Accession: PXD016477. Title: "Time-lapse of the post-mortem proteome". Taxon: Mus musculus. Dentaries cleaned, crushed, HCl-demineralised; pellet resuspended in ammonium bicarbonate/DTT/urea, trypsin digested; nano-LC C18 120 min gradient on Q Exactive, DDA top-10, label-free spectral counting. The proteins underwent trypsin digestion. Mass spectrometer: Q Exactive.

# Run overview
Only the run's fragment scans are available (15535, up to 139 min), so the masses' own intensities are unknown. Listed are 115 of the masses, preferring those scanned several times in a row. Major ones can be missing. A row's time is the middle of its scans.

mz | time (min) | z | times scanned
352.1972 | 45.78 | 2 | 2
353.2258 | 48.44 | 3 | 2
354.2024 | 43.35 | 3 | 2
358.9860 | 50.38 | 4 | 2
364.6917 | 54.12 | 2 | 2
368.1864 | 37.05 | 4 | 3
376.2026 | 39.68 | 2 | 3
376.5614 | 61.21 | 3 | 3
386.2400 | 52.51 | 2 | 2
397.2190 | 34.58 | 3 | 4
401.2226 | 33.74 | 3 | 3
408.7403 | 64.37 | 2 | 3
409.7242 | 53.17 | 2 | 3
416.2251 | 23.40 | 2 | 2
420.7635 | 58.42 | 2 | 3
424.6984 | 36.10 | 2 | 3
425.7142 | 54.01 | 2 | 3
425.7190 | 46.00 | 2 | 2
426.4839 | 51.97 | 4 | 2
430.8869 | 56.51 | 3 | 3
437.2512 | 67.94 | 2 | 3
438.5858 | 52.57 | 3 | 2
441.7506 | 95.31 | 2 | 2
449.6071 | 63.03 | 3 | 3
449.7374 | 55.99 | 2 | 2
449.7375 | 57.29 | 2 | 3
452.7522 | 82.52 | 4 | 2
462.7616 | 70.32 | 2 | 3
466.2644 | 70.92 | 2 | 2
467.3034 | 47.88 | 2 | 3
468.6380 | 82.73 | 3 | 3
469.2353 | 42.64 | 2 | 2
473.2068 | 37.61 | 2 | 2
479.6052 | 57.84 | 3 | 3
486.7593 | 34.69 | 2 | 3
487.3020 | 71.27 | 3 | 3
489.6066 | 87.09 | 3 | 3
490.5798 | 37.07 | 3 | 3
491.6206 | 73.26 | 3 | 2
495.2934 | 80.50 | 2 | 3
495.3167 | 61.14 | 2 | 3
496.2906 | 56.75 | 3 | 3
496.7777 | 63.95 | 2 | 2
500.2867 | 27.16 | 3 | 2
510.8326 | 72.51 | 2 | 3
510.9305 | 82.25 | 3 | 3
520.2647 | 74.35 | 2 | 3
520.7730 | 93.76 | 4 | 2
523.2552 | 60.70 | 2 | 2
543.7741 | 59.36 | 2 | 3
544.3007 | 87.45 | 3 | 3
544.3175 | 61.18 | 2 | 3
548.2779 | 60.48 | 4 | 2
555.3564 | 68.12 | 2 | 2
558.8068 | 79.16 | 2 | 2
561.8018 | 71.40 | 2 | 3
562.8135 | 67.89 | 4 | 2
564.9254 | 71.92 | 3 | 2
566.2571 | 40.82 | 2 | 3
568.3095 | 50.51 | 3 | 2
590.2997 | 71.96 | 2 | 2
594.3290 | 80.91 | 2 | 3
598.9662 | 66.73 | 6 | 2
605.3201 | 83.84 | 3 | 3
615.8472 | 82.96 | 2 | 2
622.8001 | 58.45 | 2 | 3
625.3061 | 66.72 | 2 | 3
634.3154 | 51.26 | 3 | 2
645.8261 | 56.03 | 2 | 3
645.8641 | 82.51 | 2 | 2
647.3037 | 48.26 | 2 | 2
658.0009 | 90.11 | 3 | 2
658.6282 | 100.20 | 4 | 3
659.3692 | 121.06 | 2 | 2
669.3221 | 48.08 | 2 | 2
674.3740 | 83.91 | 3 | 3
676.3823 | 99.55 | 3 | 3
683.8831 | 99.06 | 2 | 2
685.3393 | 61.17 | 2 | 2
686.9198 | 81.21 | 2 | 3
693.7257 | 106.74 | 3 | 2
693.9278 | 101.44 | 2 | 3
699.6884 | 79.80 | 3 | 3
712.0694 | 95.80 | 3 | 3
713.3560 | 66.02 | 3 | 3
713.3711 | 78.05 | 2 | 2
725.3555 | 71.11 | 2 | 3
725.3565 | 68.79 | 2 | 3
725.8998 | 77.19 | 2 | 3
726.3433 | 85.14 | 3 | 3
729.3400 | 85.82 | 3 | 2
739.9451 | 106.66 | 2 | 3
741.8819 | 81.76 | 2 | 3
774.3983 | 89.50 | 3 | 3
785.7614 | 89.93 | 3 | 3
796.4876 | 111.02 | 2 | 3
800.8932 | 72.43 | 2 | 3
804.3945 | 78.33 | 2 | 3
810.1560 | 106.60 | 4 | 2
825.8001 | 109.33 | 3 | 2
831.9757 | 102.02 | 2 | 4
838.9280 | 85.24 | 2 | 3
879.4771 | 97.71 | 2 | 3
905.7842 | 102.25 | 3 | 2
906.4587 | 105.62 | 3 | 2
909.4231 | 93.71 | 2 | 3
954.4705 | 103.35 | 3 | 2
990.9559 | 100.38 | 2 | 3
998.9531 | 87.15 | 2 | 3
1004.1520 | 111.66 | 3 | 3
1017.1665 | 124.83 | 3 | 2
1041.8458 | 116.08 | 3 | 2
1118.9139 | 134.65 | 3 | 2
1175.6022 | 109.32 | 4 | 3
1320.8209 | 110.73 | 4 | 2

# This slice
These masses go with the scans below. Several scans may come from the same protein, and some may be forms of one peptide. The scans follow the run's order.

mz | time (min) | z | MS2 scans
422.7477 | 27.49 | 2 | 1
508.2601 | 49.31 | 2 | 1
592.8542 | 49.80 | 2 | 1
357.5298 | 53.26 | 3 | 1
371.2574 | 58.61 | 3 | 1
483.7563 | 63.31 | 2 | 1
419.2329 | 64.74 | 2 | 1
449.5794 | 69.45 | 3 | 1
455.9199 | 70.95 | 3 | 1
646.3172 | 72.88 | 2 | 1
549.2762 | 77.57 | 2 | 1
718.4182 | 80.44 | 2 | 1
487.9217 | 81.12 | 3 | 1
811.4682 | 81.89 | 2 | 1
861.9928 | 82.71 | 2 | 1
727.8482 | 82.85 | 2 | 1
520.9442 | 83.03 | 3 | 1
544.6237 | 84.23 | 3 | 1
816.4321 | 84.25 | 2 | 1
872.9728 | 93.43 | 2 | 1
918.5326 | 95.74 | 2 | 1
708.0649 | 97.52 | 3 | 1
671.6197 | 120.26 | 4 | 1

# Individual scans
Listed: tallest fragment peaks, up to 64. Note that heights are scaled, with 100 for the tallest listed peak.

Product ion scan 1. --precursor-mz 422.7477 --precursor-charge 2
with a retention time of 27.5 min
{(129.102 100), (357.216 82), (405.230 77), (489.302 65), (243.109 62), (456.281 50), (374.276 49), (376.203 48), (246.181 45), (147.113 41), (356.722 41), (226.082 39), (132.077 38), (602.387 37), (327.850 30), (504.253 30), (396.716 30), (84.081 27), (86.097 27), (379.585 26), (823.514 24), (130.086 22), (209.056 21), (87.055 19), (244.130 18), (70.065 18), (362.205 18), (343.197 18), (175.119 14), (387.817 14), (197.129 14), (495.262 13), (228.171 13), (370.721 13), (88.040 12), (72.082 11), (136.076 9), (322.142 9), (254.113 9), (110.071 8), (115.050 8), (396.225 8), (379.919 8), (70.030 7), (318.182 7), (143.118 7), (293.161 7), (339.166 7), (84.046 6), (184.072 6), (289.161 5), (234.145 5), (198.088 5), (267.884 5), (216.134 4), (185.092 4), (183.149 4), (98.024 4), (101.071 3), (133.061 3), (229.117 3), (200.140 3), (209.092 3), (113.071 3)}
Peak annotations:
147.113 y1+ +K
246.181 y2+ +V
374.276 y3+ +K
489.302 y4+ +D
602.387 y5+ +I
243.109 b2+ +NQ
129.102 y1-H2O+
130.086 y1-NH3+
228.171 y2-H2O+
356.722 y6-H2O++
357.216 y6-NH3++
226.082 b2-NH3+
339.166 b3-NH3+
87.055 a1+
216.134 internal DK-CO
229.117 internal ID
244.130 internal DK
343.197 internal DKV
456.281 internal IDKV
72.082 Imm-V
84.046 Imm-Q-NH3
84.081 Imm-K-NH3
86.097 Imm-L/I
88.040 Imm-D
101.071 Imm-Q
Match: NQIDKVK (near certain, 99%)

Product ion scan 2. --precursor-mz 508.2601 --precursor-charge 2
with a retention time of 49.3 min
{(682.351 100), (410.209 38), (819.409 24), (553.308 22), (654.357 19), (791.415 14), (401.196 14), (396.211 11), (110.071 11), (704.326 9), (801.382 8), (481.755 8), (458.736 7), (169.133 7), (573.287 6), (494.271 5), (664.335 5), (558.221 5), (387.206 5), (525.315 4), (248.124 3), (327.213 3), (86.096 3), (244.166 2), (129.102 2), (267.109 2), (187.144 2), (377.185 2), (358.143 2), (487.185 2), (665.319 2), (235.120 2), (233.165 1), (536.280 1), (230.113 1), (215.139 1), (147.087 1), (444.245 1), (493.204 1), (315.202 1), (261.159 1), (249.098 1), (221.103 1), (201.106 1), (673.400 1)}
Peak annotations:
244.166 y2+ +PK
315.202 y3+ +A
444.245 y4+ +E
573.287 y5+ +E
704.326 y6+ +M
801.382 y7+ +P
401.196 y7++
215.139 b2+ +LT
129.102 y1-H2O+
187.144 a2+
86.096 Imm-L/I
Match: LTPMEEAPK (very likely, 90%)

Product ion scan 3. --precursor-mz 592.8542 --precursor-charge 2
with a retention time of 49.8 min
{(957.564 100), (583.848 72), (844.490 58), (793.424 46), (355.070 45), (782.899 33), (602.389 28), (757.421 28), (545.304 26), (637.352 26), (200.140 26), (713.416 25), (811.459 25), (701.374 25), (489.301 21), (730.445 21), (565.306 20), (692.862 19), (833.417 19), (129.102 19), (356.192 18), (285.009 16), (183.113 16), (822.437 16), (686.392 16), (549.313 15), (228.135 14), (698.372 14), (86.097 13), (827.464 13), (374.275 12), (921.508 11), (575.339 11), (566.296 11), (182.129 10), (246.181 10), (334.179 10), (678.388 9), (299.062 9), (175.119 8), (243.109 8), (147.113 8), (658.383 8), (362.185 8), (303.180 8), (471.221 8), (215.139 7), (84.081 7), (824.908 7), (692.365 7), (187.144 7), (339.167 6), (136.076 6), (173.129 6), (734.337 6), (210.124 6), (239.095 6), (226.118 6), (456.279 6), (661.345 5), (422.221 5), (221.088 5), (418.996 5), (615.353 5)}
Against scan 1, the neutral mass is about 340.21 Da heavier. Recurring here: that scan's y1+, y2+, y3+, y4+ and y5+.
Peak annotations:
147.113 y1+ +K
246.181 y2+ +V
374.275 y3+ +K
489.301 y4+ +D
602.389 y5+ +I
730.445 y6+ +Q
844.490 y7+ +N
957.564 y8+ +L
228.135 b2+ +QV
129.102 y1-H2O+
713.416 y6-NH3+
827.464 y7-NH3+
210.124 b2-H2O+
565.306 b5-H2O+
566.296 b5-NH3+
678.388 b6-H2O+
793.424 b7-H2O+
921.508 b8-H2O+
200.140 a2+
583.848 parent-H2O++
243.109 internal NQ
356.192 internal LNQ
456.279 internal IDKV
471.221 internal NQID
84.081 Imm-K-NH3
86.097 Imm-L/I
Match: QVLNQIDKVK (near certain, 99%)

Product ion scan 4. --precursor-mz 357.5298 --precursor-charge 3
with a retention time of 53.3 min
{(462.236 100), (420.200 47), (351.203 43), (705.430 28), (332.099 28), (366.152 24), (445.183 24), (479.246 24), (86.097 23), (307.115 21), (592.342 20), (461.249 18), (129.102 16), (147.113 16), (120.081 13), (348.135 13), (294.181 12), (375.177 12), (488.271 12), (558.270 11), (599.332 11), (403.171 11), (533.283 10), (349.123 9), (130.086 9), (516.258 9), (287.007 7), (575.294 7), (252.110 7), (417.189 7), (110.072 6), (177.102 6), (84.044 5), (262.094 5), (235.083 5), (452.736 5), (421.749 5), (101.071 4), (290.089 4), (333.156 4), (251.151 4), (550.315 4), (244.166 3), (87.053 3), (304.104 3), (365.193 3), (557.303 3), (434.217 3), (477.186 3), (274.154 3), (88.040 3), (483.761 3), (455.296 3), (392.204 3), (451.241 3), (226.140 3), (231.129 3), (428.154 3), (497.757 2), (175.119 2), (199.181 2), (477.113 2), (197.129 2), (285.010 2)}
Peak annotations:
147.113 y1+ +K
294.181 y2+ +F
351.203 y3+ +G
592.342 y5+ +LQ
705.430 y6+ +L
421.749 y7++ +H
366.152 b3+ +NNH
129.102 y1-H2O+
130.086 y1-NH3+
461.249 y4-H2O+
462.236 y4-NH3+
349.123 b3-NH3+
575.294 b5-NH3+
251.151 internal HL
252.110 internal NH
333.156 internal QGF
365.193 internal NHL
84.044 Imm-Q-NH3
86.097 Imm-L/I
101.071 Imm-Q
110.072 Imm-H
120.081 Imm-F
Match: NNHLLQGFK (near certain, 99%)

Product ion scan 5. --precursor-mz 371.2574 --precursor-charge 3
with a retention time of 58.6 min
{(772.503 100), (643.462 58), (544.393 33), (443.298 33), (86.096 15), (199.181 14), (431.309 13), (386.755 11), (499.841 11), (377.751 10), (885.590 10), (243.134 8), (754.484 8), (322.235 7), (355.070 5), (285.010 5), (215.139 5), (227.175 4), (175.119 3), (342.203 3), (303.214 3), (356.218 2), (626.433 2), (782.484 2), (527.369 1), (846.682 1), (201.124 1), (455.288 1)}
Peak annotations:
175.119 y1+ +R
772.503 y6+
386.755 y6++
885.590 y7+ +L
443.298 y7++
499.841 y8++ +I
227.175 b2+ +LI
377.751 y6-H2O++
199.181 a2+
215.139 internal LE-CO
243.134 internal LE
356.218 internal LLE
86.096 Imm-L/I
Match: LILLEKKVR (likely, 65%); or LILELKKVR (long shot, 35%)
The order of two neighbouring residues is in doubt.

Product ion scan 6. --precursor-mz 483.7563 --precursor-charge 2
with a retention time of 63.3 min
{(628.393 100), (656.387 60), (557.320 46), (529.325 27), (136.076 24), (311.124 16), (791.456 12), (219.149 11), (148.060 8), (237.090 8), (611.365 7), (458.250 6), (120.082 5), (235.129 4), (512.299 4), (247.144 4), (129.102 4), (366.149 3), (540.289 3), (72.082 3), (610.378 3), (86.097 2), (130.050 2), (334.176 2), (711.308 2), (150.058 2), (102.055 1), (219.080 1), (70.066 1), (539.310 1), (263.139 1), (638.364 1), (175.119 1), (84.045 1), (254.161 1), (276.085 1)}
Peak annotations:
148.060 y1+ +E
311.124 y2+ +Y
254.161 b2+ +RP
458.250 b4+ +FG
557.320 b5+ +V
656.387 b6+ +V
130.050 y1-H2O+
539.310 b5-H2O+
540.289 b5-NH3+
529.325 a5+
628.393 a6+
263.139 internal VY
70.066 Imm-P
72.082 Imm-V
84.045 Imm-E-H2O
102.055 Imm-E
120.082 Imm-F
136.076 Imm-Y
Match: RPFGVVYE (near certain, 99%)

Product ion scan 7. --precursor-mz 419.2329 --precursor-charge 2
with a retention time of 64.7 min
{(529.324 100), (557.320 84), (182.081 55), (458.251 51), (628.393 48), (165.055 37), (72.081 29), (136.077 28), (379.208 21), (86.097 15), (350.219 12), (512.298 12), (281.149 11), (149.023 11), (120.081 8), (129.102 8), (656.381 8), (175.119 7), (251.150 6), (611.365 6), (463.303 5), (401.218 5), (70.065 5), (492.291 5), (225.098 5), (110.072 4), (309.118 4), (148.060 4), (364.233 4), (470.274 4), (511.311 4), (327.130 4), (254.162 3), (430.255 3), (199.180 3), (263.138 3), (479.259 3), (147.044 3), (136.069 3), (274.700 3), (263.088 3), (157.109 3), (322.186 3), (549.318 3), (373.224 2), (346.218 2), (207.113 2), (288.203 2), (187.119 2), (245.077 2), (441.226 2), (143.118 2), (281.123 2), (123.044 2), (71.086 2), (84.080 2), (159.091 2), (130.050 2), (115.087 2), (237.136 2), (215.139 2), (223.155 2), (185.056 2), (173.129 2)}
Against scan 6, this peptide measures about 129.05 Da lighter. The peaks in common include that scan's b2+, b4+, b5+ and b6+. Moved by the same mass: scan 6's y2+ to 182.081 (y1+ here).
Peak annotations:
182.081 y1+ +Y
281.149 y2+ +V
254.162 b2+ +RP
458.251 b4+ +FG
557.320 b5+ +V
656.381 b6+ +V
263.138 y2-H2O+
237.136 b2-NH3+
441.226 b4-NH3+
430.255 a4+
529.324 a5+
628.393 a6+
401.218 internal PFGV
70.065 Imm-P
72.081 Imm-V
120.081 Imm-F
136.077 Imm-Y
Match: RPFGVVY (very likely, 85%); or something else (long shot, 15%)

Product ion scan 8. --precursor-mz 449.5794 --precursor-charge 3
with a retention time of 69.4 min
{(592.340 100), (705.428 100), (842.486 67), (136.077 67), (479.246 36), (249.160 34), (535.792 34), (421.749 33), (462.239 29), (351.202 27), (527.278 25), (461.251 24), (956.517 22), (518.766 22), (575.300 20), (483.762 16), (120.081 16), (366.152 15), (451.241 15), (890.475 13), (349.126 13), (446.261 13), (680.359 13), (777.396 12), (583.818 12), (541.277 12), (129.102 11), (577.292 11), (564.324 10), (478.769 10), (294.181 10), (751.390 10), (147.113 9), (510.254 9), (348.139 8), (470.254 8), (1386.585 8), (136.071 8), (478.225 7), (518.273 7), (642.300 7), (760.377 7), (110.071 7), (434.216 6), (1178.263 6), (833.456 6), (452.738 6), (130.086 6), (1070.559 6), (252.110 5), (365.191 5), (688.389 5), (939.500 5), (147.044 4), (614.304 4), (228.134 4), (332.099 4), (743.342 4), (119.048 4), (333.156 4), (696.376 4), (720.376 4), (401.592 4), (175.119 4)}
Against scan 4, the neutral mass is about 276.15 Da heavier. The peaks in common include that scan's y1+, y2+, y3+, y5+, y6+ and y7++. Shifted by that mass: that scan's b3+ to 642.300 (b5+ here).
Peak annotations:
147.113 y1+ +K
294.181 y2+ +F
351.202 y3+ +G
592.340 y5+ +LQ
705.428 y6+ +L
842.486 y7+ +H
421.749 y7++
956.517 y8+ +N
478.769 y8++
1070.559 y9+ +N
535.792 y9++
642.300 b5+
527.278 b9++
129.102 y1-H2O+
130.086 y1-NH3+
461.251 y4-H2O+
462.239 y4-NH3+
939.500 y8-NH3+
470.254 y8-NH3++
583.818 y10-NH3++
518.273 b9-H2O++
518.766 b9-NH3++
249.160 a2+
614.304 a5+
228.134 internal LN
252.110 internal NH
333.156 internal QGF
365.191 internal NHL
366.152 internal NNH
110.071 Imm-H
120.081 Imm-F
136.077 Imm-Y
Match: YLNNHLLQGFK (near certain, 99%)

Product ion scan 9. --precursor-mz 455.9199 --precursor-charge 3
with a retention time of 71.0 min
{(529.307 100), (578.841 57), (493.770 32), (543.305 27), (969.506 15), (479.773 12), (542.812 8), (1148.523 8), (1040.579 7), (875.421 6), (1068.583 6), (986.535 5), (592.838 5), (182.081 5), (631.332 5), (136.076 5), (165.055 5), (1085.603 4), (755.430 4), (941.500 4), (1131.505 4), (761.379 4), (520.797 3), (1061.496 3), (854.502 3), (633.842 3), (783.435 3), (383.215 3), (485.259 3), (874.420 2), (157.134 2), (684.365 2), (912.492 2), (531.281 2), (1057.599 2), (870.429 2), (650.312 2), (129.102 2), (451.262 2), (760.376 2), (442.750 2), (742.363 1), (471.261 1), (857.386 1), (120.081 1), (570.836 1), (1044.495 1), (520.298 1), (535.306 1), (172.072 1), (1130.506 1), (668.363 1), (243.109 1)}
Against scan 7, this peptide measures about 528.29 Da heavier. Shared peaks include that scan's y1+. Moved by the same mass: scan 7's b4+ to 986.535 (b8+ here), b5+ to 1085.603 (b9+ here).
Peak annotations:
182.081 y1+ +Y
633.842 y10++
986.535 b8+
493.770 b8++
1085.603 b9+ +V
543.305 b9++
592.838 b10++ +V
668.363 b5-NH3+
383.215 b6-NH3++
912.492 b7-NH3+
969.506 b8-NH3+
485.259 b8-NH3++
1068.583 b9-NH3+
120.081 Imm-F
136.076 Imm-Y
Match: VWSRRPFGVVY (likely, 75%); or something else (long shot, 25%)

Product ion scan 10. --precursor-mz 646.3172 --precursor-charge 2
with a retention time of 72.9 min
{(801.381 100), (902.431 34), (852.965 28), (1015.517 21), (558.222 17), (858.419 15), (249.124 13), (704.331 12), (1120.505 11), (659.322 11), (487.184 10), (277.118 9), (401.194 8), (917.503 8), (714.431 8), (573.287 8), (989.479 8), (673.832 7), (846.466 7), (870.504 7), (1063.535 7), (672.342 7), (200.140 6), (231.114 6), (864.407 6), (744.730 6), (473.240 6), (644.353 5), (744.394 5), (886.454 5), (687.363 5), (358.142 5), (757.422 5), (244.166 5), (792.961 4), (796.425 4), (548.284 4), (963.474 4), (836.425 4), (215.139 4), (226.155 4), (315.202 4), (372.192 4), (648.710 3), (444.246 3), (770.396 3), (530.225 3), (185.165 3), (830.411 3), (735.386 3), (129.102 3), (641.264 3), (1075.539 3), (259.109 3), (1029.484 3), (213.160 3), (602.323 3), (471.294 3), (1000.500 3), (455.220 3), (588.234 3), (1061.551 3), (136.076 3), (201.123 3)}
Compared with scan 2, this peptide measures about 276.11 Da heavier. Recurring here: that scan's y2+, y3+, y4+, y5+, y6+, y7+ and y7++.
Peak annotations:
244.166 y2+ +PK
315.202 y3+ +A
444.246 y4+ +E
573.287 y5+ +E
704.331 y6+ +M
801.381 y7+ +P
401.194 y7++
902.431 y8+ +T
1015.517 y9+ +L
277.118 b2+ +EF
129.102 y1-H2O+
226.155 y2-H2O+
259.109 b2-H2O+
372.192 b3-H2O+
473.240 b4-H2O+
249.124 a2+
215.139 internal LT
358.142 internal PME
487.184 internal PMEE
558.222 internal PMEEA
Match: EFLTPMEEAPK (near certain, 99%)

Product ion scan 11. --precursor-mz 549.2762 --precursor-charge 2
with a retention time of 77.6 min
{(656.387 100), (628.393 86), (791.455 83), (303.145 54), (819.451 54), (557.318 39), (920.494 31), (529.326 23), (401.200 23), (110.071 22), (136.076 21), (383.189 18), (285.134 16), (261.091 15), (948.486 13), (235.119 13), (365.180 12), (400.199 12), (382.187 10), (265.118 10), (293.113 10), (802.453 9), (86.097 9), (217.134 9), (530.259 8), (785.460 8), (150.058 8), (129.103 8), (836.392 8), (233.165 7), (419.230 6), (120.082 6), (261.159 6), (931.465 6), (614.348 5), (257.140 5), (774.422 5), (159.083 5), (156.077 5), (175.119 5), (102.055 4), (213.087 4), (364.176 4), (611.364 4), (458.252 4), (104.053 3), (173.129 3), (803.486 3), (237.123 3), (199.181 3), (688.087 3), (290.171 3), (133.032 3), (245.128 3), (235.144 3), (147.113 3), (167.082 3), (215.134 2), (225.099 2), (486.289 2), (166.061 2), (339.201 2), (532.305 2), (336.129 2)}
Relative to scan 6, the neutral mass is about 131.04 Da heavier. Recurring here: scan 6's b4+, b5+ and b6+.
Peak annotations:
150.058 y1+ +M
458.252 b4+
557.318 b5+ +V
656.387 b6+ +V
819.451 b7+ +Y
948.486 b8+ +E
261.091 y2-H2O+
931.465 b8-NH3+
529.326 a5+
628.393 a6+
791.455 a7+
920.494 a8+
419.230 internal GVVY
102.055 Imm-E
104.053 Imm-M
120.082 Imm-F
136.076 Imm-Y
Match: RPFGVVYEM (near certain, 98%)

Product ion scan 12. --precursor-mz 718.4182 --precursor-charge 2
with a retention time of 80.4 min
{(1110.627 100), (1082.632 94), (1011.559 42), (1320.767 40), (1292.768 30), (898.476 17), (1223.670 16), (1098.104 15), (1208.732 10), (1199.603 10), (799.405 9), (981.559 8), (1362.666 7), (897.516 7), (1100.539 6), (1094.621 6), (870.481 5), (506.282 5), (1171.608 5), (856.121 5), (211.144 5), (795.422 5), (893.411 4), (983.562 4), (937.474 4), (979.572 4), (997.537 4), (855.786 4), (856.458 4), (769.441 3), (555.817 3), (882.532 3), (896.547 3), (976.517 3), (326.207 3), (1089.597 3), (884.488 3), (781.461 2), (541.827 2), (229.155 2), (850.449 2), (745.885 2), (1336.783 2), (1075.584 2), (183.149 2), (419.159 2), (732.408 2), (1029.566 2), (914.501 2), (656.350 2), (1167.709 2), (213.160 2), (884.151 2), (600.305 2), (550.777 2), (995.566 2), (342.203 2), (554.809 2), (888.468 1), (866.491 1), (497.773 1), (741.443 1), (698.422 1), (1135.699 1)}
Peak annotations:
229.155 y2+ +LP
326.207 y3+ +P
1223.670 y11+
213.160 b2+ +LV
342.203 b3+ +E
698.422 b6+ +ISR
897.516 b8+ +AQ
1011.559 b9+ +N
506.282 b9++
1110.627 b10+ +V
555.817 b10++
1320.767 b12+ +PL
211.144 y2-H2O+
497.773 b9-NH3++
983.562 a9+
1082.632 a10+
1292.768 a12+
Match: LVEISRAQNVPLP (near certain, 99%)

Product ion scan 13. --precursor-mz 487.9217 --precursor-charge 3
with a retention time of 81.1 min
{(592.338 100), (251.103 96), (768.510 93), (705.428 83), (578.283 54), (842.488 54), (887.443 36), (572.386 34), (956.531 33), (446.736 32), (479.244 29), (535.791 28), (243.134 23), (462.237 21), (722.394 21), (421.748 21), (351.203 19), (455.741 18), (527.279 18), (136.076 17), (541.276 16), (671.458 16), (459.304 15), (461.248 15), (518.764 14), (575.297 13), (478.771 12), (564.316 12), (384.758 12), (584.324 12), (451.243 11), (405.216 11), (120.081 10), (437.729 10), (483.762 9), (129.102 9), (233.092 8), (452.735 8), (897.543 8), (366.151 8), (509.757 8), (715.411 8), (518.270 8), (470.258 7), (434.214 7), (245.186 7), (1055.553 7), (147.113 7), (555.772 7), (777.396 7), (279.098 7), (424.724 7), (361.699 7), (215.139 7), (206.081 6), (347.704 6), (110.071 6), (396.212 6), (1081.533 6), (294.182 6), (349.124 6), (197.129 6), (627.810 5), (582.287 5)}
Compared with scan 8, the neutral mass is about 115.03 Da heavier. Shared peaks include scan 8's y3+, y5+, y6+, y7+, y7++, y8+, y8++ and y9++.
Peak annotations:
147.113 y1+ +K
294.182 y2+ +F
351.203 y3+ +G
592.338 y5+ +LQ
705.428 y6+ +L
842.488 y7+ +H
421.748 y7++
956.531 y8+ +N
478.771 y8++
535.791 y9++ +N
279.098 b2+ +DY
129.102 y1-H2O+
461.248 y4-H2O+
462.237 y4-NH3+
470.258 y8-NH3++
527.279 y9-NH3++
251.103 a2+
366.151 internal NNH
110.071 Imm-H
120.081 Imm-F
136.076 Imm-Y
Match: DYLNNHLLQGFK (near certain, 99%)

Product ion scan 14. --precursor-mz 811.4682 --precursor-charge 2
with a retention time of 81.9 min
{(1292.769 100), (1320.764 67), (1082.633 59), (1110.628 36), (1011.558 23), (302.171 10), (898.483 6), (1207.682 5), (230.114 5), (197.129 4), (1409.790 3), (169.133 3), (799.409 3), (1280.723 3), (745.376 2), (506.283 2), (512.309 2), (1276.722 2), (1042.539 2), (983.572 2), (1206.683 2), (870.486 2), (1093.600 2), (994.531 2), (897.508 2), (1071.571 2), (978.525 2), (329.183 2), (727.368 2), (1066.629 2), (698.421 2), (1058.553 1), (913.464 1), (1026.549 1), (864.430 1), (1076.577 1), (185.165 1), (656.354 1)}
Compared with scan 12, the neutral mass is about 186.10 Da heavier. The peaks in common include scan 12's b6+, b8+, b9+, b9++, b10+ and b12+. Moved by the same mass: scan 12's y3+ to 512.309 (y5+ here).
Peak annotations:
302.171 y3+ +PVS
512.309 y5+ +PL
1280.723 y12+
698.421 b6+
897.508 b8+ +AQ
1011.558 b9+ +N
506.283 b9++
1110.628 b10+ +V
1207.682 b11+ +P
1320.764 b12+ +L
994.531 b9-NH3+
1093.600 b10-NH3+
185.165 a2+
1082.633 a10+
1292.769 a12+
169.133 internal VP-CO
197.129 internal VP
Match: LVEISRAQNVPLPVS (near certain, 99%)

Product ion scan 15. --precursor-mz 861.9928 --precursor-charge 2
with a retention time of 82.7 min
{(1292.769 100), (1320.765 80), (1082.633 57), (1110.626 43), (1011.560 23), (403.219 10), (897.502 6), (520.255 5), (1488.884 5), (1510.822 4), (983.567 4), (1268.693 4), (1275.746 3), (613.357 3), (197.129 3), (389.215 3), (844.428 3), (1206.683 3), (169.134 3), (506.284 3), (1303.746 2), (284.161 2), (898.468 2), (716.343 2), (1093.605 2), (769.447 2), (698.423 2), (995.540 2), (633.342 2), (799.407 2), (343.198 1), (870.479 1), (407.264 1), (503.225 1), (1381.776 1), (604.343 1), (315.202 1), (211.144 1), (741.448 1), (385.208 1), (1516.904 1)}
Relative to scan 14, the neutral mass is about 101.05 Da heavier. Shared peaks include scan 14's b6+, b9+, b9++, b10+ and b12+. Moved by the same mass: that scan's y3+ to 403.219 (y4+ here), y5+ to 613.357 (y6+ here), y12+ to 1381.776 (y13+ here).
Peak annotations:
403.219 y4+
613.357 y6+ +PL
1268.693 y12+
1381.776 y13+ +I
1510.822 y14+ +E
698.423 b6+
1011.560 b9+ +AQN
506.284 b9++
1110.626 b10+ +V
604.343 b11++ +P
1320.765 b12+ +L
385.208 y4-H2O+
1093.605 b10-NH3+
1303.746 b12-NH3+
983.567 a9+
1082.633 a10+
1292.769 a12+
169.134 internal VP-CO
197.129 internal VP
211.144 internal PL
284.161 internal PVS
407.264 internal VPLP
Match: LVEISRAQNVPLPVST (near certain, 99%)

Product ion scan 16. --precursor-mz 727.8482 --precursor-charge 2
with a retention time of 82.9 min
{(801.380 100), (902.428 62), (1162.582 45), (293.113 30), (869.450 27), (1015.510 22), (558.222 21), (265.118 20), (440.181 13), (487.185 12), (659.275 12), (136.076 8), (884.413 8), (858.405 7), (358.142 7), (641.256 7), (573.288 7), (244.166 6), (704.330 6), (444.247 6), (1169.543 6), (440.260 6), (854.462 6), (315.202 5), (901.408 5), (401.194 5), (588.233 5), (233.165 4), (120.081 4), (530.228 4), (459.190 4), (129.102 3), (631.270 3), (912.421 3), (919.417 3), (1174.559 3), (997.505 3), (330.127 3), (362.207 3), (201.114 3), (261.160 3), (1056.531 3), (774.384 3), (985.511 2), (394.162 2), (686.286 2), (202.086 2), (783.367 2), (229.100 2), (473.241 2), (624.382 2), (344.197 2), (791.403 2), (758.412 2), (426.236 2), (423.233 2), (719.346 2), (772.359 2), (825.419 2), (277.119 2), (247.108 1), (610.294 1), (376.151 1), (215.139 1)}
Compared with scan 10, the neutral mass is about 163.06 Da heavier. The peaks in common include that scan's y3+, y4+, y5+, y6+, y7+, y7++, y8+ and y9+. Moved by the same mass: scan 10's b2+ to 440.181 (b3+ here).
Peak annotations:
244.166 y2+ +PK
315.202 y3+ +A
444.247 y4+ +E
573.288 y5+ +E
704.330 y6+ +M
801.380 y7+ +P
401.194 y7++
902.428 y8+ +T
1015.510 y9+ +L
1162.582 y10+ +F
293.113 b2+ +YE
440.181 b3+ +F
129.102 y1-H2O+
426.236 y4-H2O+
783.367 y7-H2O+
884.413 y8-H2O+
997.505 y9-H2O+
265.118 a2+
215.139 internal LT
229.100 internal PM
233.165 internal FL-CO
261.160 internal FL
277.119 internal EF
330.127 internal EEA
344.197 internal FLT-H2O
358.142 internal PME
362.207 internal FLT
459.190 internal TPME
487.185 internal PMEE
558.222 internal PMEEA
120.081 Imm-F
136.076 Imm-Y
Match: YEFLTPMEEAPK (near certain, 99%)

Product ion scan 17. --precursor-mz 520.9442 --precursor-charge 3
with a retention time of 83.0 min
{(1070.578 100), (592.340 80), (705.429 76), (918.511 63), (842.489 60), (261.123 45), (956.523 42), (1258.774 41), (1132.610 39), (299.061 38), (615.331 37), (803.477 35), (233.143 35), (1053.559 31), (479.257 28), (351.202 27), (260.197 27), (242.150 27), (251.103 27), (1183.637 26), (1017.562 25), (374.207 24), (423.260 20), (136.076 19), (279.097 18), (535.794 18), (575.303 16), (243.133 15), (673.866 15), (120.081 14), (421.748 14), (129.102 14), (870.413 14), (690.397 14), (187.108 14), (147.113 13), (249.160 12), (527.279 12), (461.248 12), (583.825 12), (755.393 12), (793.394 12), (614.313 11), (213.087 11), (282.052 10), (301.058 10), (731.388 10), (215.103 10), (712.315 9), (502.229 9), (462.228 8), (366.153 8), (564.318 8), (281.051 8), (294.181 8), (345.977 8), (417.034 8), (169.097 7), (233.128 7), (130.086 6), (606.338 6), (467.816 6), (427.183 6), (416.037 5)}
Compared with scan 13, this peptide measures about 99.07 Da heavier. Recurring here: that scan's y2+, y3+, y5+, y6+, y7+, y7++, y8+ and y9++.
Peak annotations:
147.113 y1+ +K
294.181 y2+ +F
351.202 y3+ +G
479.257 y4+ +Q
592.340 y5+ +L
705.429 y6+ +L
842.489 y7+ +H
421.748 y7++
956.523 y8+ +N
1070.578 y9+ +N
535.794 y9++
673.866 y11++ +YL
731.388 y12++ +D
215.103 b2+ +VD
129.102 y1-H2O+
130.086 y1-NH3+
461.248 y4-H2O+
462.228 y4-NH3+
1053.559 y9-NH3+
527.279 y9-NH3++
583.825 y10-NH3++
187.108 a2+
242.150 internal LQ
251.103 internal DY-CO
279.097 internal DY
366.153 internal NNH
120.081 Imm-F
136.076 Imm-Y
Match: VDYLNNHLLQGFK (near certain, 99%)

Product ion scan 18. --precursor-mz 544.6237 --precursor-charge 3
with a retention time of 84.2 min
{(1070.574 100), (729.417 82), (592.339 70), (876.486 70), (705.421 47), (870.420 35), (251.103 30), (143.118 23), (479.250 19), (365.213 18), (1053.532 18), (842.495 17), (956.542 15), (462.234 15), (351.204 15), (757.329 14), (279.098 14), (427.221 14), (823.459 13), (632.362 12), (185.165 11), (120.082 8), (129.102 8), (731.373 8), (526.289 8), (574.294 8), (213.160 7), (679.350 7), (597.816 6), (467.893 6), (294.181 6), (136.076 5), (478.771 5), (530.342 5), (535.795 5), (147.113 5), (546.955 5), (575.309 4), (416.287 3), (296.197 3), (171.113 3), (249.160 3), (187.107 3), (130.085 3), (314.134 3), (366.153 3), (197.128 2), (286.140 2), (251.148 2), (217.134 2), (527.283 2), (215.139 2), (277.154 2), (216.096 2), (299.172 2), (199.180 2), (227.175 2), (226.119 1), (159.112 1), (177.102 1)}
Relative to scan 17, the neutral mass is about 71.04 Da heavier. The peaks in common include scan 17's y3+, y5+, y6+, y7+, y8+, y9+, y9++ and y12++. Shifted by that mass: that scan's b2+ to 286.140 (b3+ here).
Peak annotations:
147.113 y1+ +K
294.181 y2+ +F
351.204 y3+ +G
592.339 y5+ +LQ
705.421 y6+ +L
842.495 y7+ +H
956.542 y8+ +N
478.771 y8++
1070.574 y9+ +N
535.795 y9++
731.373 y12++ +DYL
171.113 b2+ +AV
286.140 b3+ +D
129.102 y1-H2O+
130.085 y1-NH3+
277.154 y2-NH3+
462.234 y4-NH3+
575.309 y5-NH3+
1053.532 y9-NH3+
527.283 y9-NH3++
143.118 a2+
199.180 internal LL-CO
227.175 internal LL
251.103 internal DY-CO
251.148 internal HL
279.098 internal DY
299.172 internal LQG
366.153 internal NNH
120.082 Imm-F
136.076 Imm-Y
Match: AVDYLNNHLLQGFK (near certain, 99%)

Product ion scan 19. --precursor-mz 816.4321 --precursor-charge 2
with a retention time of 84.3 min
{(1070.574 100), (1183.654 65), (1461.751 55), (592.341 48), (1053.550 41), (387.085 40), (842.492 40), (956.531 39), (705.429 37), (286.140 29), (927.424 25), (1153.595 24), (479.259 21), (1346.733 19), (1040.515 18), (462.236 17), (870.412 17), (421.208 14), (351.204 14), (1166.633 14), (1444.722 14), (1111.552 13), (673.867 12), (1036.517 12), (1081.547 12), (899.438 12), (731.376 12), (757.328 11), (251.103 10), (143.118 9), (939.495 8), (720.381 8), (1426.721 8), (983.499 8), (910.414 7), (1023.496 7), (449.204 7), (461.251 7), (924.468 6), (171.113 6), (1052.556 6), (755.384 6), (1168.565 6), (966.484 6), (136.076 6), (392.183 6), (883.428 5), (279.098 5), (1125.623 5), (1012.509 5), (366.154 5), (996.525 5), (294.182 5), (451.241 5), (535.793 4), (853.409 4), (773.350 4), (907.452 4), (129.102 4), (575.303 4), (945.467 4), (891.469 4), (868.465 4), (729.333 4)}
Same neutral mass as scan 18, in a different charge state and at about the same time. Shared peaks include that scan's y3+, y5+, y6+, y7+, y8+, y9+, y9++ and y12++.
Peak annotations:
294.182 y2+ +FK
351.204 y3+ +G
479.259 y4+ +Q
592.341 y5+ +L
705.429 y6+ +L
842.492 y7+ +H
956.531 y8+ +N
1070.574 y9+ +N
535.793 y9++
1183.654 y10+ +L
1346.733 y11+ +Y
673.867 y11++
1461.751 y12+ +D
731.376 y12++
171.113 b2+ +AV
286.140 b3+ +D
449.204 b4+ +Y
927.424 b8+
1040.515 b9+ +L
1153.595 b10+ +L
129.102 y1-H2O+
461.251 y4-H2O+
462.236 y4-NH3+
939.495 y8-NH3+
1053.550 y9-NH3+
1166.633 y10-NH3+
1444.722 y12-NH3+
773.350 b7-NH3+
910.414 b8-NH3+
1023.496 b9-NH3+
143.118 a2+
421.208 a4+
899.438 a8+
251.103 internal DY-CO
279.098 internal DY
366.154 internal NNH
392.183 internal DYL
136.076 Imm-Y
Match: AVDYLNNHLLQGFK (near certain, 99%)

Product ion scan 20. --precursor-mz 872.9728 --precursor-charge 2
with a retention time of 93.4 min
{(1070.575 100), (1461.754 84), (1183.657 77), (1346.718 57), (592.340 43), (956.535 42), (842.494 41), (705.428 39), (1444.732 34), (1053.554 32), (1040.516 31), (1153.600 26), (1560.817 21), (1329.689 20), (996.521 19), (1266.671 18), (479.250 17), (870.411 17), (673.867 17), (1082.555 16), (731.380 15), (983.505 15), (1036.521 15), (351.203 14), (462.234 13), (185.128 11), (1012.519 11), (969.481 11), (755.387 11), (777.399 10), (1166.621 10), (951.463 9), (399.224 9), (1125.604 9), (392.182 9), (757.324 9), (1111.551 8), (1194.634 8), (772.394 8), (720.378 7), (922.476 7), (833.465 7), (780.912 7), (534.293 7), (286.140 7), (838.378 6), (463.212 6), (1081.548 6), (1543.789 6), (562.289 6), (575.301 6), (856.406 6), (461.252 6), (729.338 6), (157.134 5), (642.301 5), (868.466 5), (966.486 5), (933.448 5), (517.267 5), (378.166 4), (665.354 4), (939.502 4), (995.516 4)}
Compared with scan 19, this peptide measures about 113.08 Da heavier. Shared peaks include that scan's y7+, y8+, y9+, y10+, y11+, y11++, y12+ and y12++. Shifted by that mass: that scan's b3+ to 399.224 (b4+ here), b4+ to 562.289 (b5+ here), b8+ to 1040.516 (b9+ here), b9+ to 1153.600 (b10+ here), b10+ to 1266.671 (b11+ here).
Peak annotations:
351.203 y3+ +GFK
592.340 y5+ +LQ
705.428 y6+ +L
842.494 y7+ +H
956.535 y8+ +N
1070.575 y9+ +N
1183.657 y10+ +L
1346.718 y11+ +Y
673.867 y11++
1461.754 y12+ +D
731.380 y12++
1560.817 y13+ +V
780.912 y13++
185.128 b2+ +LA
399.224 b4+ +VD
562.289 b5+ +Y
1040.516 b9+
1153.600 b10+ +L
1266.671 b11+ +L
461.252 y4-H2O+
462.234 y4-NH3+
939.502 y8-NH3+
1053.554 y9-NH3+
1166.621 y10-NH3+
1329.689 y11-NH3+
665.354 y11-NH3++
1444.732 y12-NH3+
1543.789 y13-NH3+
772.394 b7-NH3+
157.134 a2+
534.293 a5+
1012.519 a9+
1125.604 a10+
286.140 internal AVD
378.166 internal VDY
392.182 internal DYL
Match: LAVDYLNNHLLQGFK (near certain, 99%)

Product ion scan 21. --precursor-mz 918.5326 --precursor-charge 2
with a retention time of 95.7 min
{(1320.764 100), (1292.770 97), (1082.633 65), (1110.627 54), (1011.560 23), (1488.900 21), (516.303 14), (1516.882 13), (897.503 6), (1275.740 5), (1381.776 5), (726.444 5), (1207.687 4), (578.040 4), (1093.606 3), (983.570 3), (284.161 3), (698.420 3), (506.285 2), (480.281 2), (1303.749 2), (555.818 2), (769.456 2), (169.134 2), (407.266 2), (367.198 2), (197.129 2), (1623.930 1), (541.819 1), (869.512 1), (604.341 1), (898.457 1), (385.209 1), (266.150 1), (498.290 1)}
Against scan 15, this peptide measures about 113.08 Da heavier. Recurring here: scan 15's b6+, b9+, b9++, b10+, b11++ and b12+. Shifted by that mass: that scan's y4+ to 516.303 (y5+ here), y6+ to 726.444 (y7+ here), y12+ to 1381.776 (y13+ here).
Peak annotations:
516.303 y5+
726.444 y7+ +PL
1381.776 y13+
698.420 b6+
769.456 b7+ +A
1011.560 b9+ +QN
506.285 b9++
1110.627 b10+ +V
555.818 b10++
1207.687 b11+ +P
604.341 b11++
1320.764 b12+ +L
1516.882 b14+ +PV
498.290 y5-H2O+
1093.606 b10-NH3+
1303.749 b12-NH3+
983.570 a9+
1082.633 a10+
1292.770 a12+
1488.900 a14+
169.134 internal VP-CO
197.129 internal VP
266.150 internal PVS-H2O
284.161 internal PVS
385.209 internal PVST
407.266 internal VPLP
Match: LVEISRAQNVPLPVSTL (near certain, 99%)

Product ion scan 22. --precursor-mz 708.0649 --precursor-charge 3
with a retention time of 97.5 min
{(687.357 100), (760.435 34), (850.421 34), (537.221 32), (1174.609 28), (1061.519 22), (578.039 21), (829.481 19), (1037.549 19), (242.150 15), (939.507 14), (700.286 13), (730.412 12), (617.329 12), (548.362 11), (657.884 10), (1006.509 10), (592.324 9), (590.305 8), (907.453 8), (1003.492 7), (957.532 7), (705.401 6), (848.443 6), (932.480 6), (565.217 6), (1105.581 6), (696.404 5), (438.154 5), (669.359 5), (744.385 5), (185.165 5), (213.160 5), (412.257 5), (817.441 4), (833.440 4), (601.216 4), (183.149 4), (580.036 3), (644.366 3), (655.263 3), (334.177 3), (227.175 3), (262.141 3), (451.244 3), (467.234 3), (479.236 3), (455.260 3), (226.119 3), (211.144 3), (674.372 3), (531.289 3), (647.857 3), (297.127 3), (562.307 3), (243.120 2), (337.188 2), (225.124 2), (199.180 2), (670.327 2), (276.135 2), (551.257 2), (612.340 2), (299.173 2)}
Peak annotations:
262.141 y2+ +DK
617.329 y5+ +NQI
730.412 y6+ +L
829.481 y7+ +V
957.532 y8+ +Q
479.236 b4+
592.324 b5+ +L
705.401 b6+ +L
1037.549 b9+ +QGF
451.244 a4+
Match: LNNHLLQGFKQVLNQIDK (near certain, 99%)

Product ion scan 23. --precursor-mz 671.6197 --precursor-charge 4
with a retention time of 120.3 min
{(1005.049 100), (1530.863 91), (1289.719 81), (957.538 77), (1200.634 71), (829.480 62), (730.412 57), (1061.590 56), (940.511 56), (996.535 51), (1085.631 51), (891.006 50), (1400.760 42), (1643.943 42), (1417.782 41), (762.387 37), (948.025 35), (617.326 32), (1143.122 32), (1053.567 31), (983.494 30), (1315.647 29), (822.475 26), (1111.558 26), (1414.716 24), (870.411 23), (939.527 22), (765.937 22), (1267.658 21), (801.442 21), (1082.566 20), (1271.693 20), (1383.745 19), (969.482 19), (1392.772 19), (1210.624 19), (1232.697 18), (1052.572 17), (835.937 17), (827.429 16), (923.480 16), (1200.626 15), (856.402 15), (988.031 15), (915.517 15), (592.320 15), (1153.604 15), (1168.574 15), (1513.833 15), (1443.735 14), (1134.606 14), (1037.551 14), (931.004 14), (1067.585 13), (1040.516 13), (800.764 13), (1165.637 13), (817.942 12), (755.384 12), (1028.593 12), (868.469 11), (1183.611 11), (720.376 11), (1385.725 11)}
Compared with scan 22, the neutral mass is about 561.28 Da heavier. The peaks in common include that scan's y5+, y6+, y7+ and y8+. Shifted by that mass: that scan's b4+ to 1040.516 (b9+ here), b5+ to 1153.604 (b10+ here).
Peak annotations:
617.326 y5+
730.412 y6+ +L
829.480 y7+ +V
957.538 y8+ +Q
1085.631 y9+ +K
1232.697 y10+ +F
1289.719 y11+ +G
1417.782 y12+ +Q
1530.863 y13+ +L
765.937 y13++
1643.943 y14+ +L
822.475 y14++
891.006 y15++ +H
948.025 y16++ +N
1005.049 y17++ +N
1061.590 y18++ +L
1143.122 y19++ +Y
1200.634 y20++ +D
800.764 y20+++
1040.516 b9+
1153.604 b10+ +L
939.527 y8-H2O+
940.511 y8-NH3+
1400.760 y12-NH3+
1513.833 y13-NH3+
996.535 y17-NH3++
1052.572 y18-H2O++
1134.606 y19-NH3++
Match: LAVDYLNNHLLQGFKQVLNQIDK (near certain, 99%)

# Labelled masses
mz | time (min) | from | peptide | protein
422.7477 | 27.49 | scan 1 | NQIDKVK | Ahsg
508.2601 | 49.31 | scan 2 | LTPMEEAPK | Arhgdia
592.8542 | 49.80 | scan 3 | QVLNQIDKVK | Ahsg
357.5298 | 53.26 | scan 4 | NNHLLQGFK | Ahsg
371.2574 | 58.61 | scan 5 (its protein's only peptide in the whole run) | LILLEKKVR (uncertain) | Avl9, if the peptide is right (rests on one peptide)
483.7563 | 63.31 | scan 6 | RPFGVVYE | Ahsg
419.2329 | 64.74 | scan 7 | RPFGVVY | Ahsg
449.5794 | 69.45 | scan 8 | YLNNHLLQGFK | Ahsg
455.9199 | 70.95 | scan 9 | VWSRRPFGVVY (uncertain) | Ahsg, if the peptide is right
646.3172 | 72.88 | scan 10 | EFLTPMEEAPK | Arhgdia
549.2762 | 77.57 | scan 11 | RPFGVVYEM | Ahsg
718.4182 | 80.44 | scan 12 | LVEISRAQNVPLP | Ahsg
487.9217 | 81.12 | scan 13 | DYLNNHLLQGFK | Ahsg
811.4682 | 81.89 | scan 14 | LVEISRAQNVPLPVS | Ahsg
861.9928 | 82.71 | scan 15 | LVEISRAQNVPLPVST | Ahsg
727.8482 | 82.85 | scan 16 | YEFLTPMEEAPK | Arhgdia
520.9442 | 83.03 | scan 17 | VDYLNNHLLQGFK | Ahsg
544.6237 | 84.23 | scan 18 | AVDYLNNHLLQGFK | Ahsg
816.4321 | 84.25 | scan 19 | AVDYLNNHLLQGFK | Ahsg
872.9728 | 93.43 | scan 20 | LAVDYLNNHLLQGFK | Ahsg
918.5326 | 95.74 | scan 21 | LVEISRAQNVPLPVSTL | Ahsg
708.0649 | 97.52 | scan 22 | LNNHLLQGFKQVLNQIDK | Ahsg
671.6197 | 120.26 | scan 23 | LAVDYLNNHLLQGFKQVLNQIDK | Ahsg

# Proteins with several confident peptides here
- Scans 1, 3, 4, 6, 7, 8, 11, 12, 13, 14, 15, 17, 18, 19, 20, 21, 22 and 23: 17 peptides of Alpha-2-HS-glycoprotein (Ahsg, P29699). These scans cover residues 43-67, 72-80 and 182-198 of its 345 residues. Scan 9 may belong here too.
- Scans 2, 10 and 16: 3 peptides of Rho GDP-dissociation inhibitor 1 (Arhgdia, Q99PT1). These scans cover residues 156-167 of its 204 residues.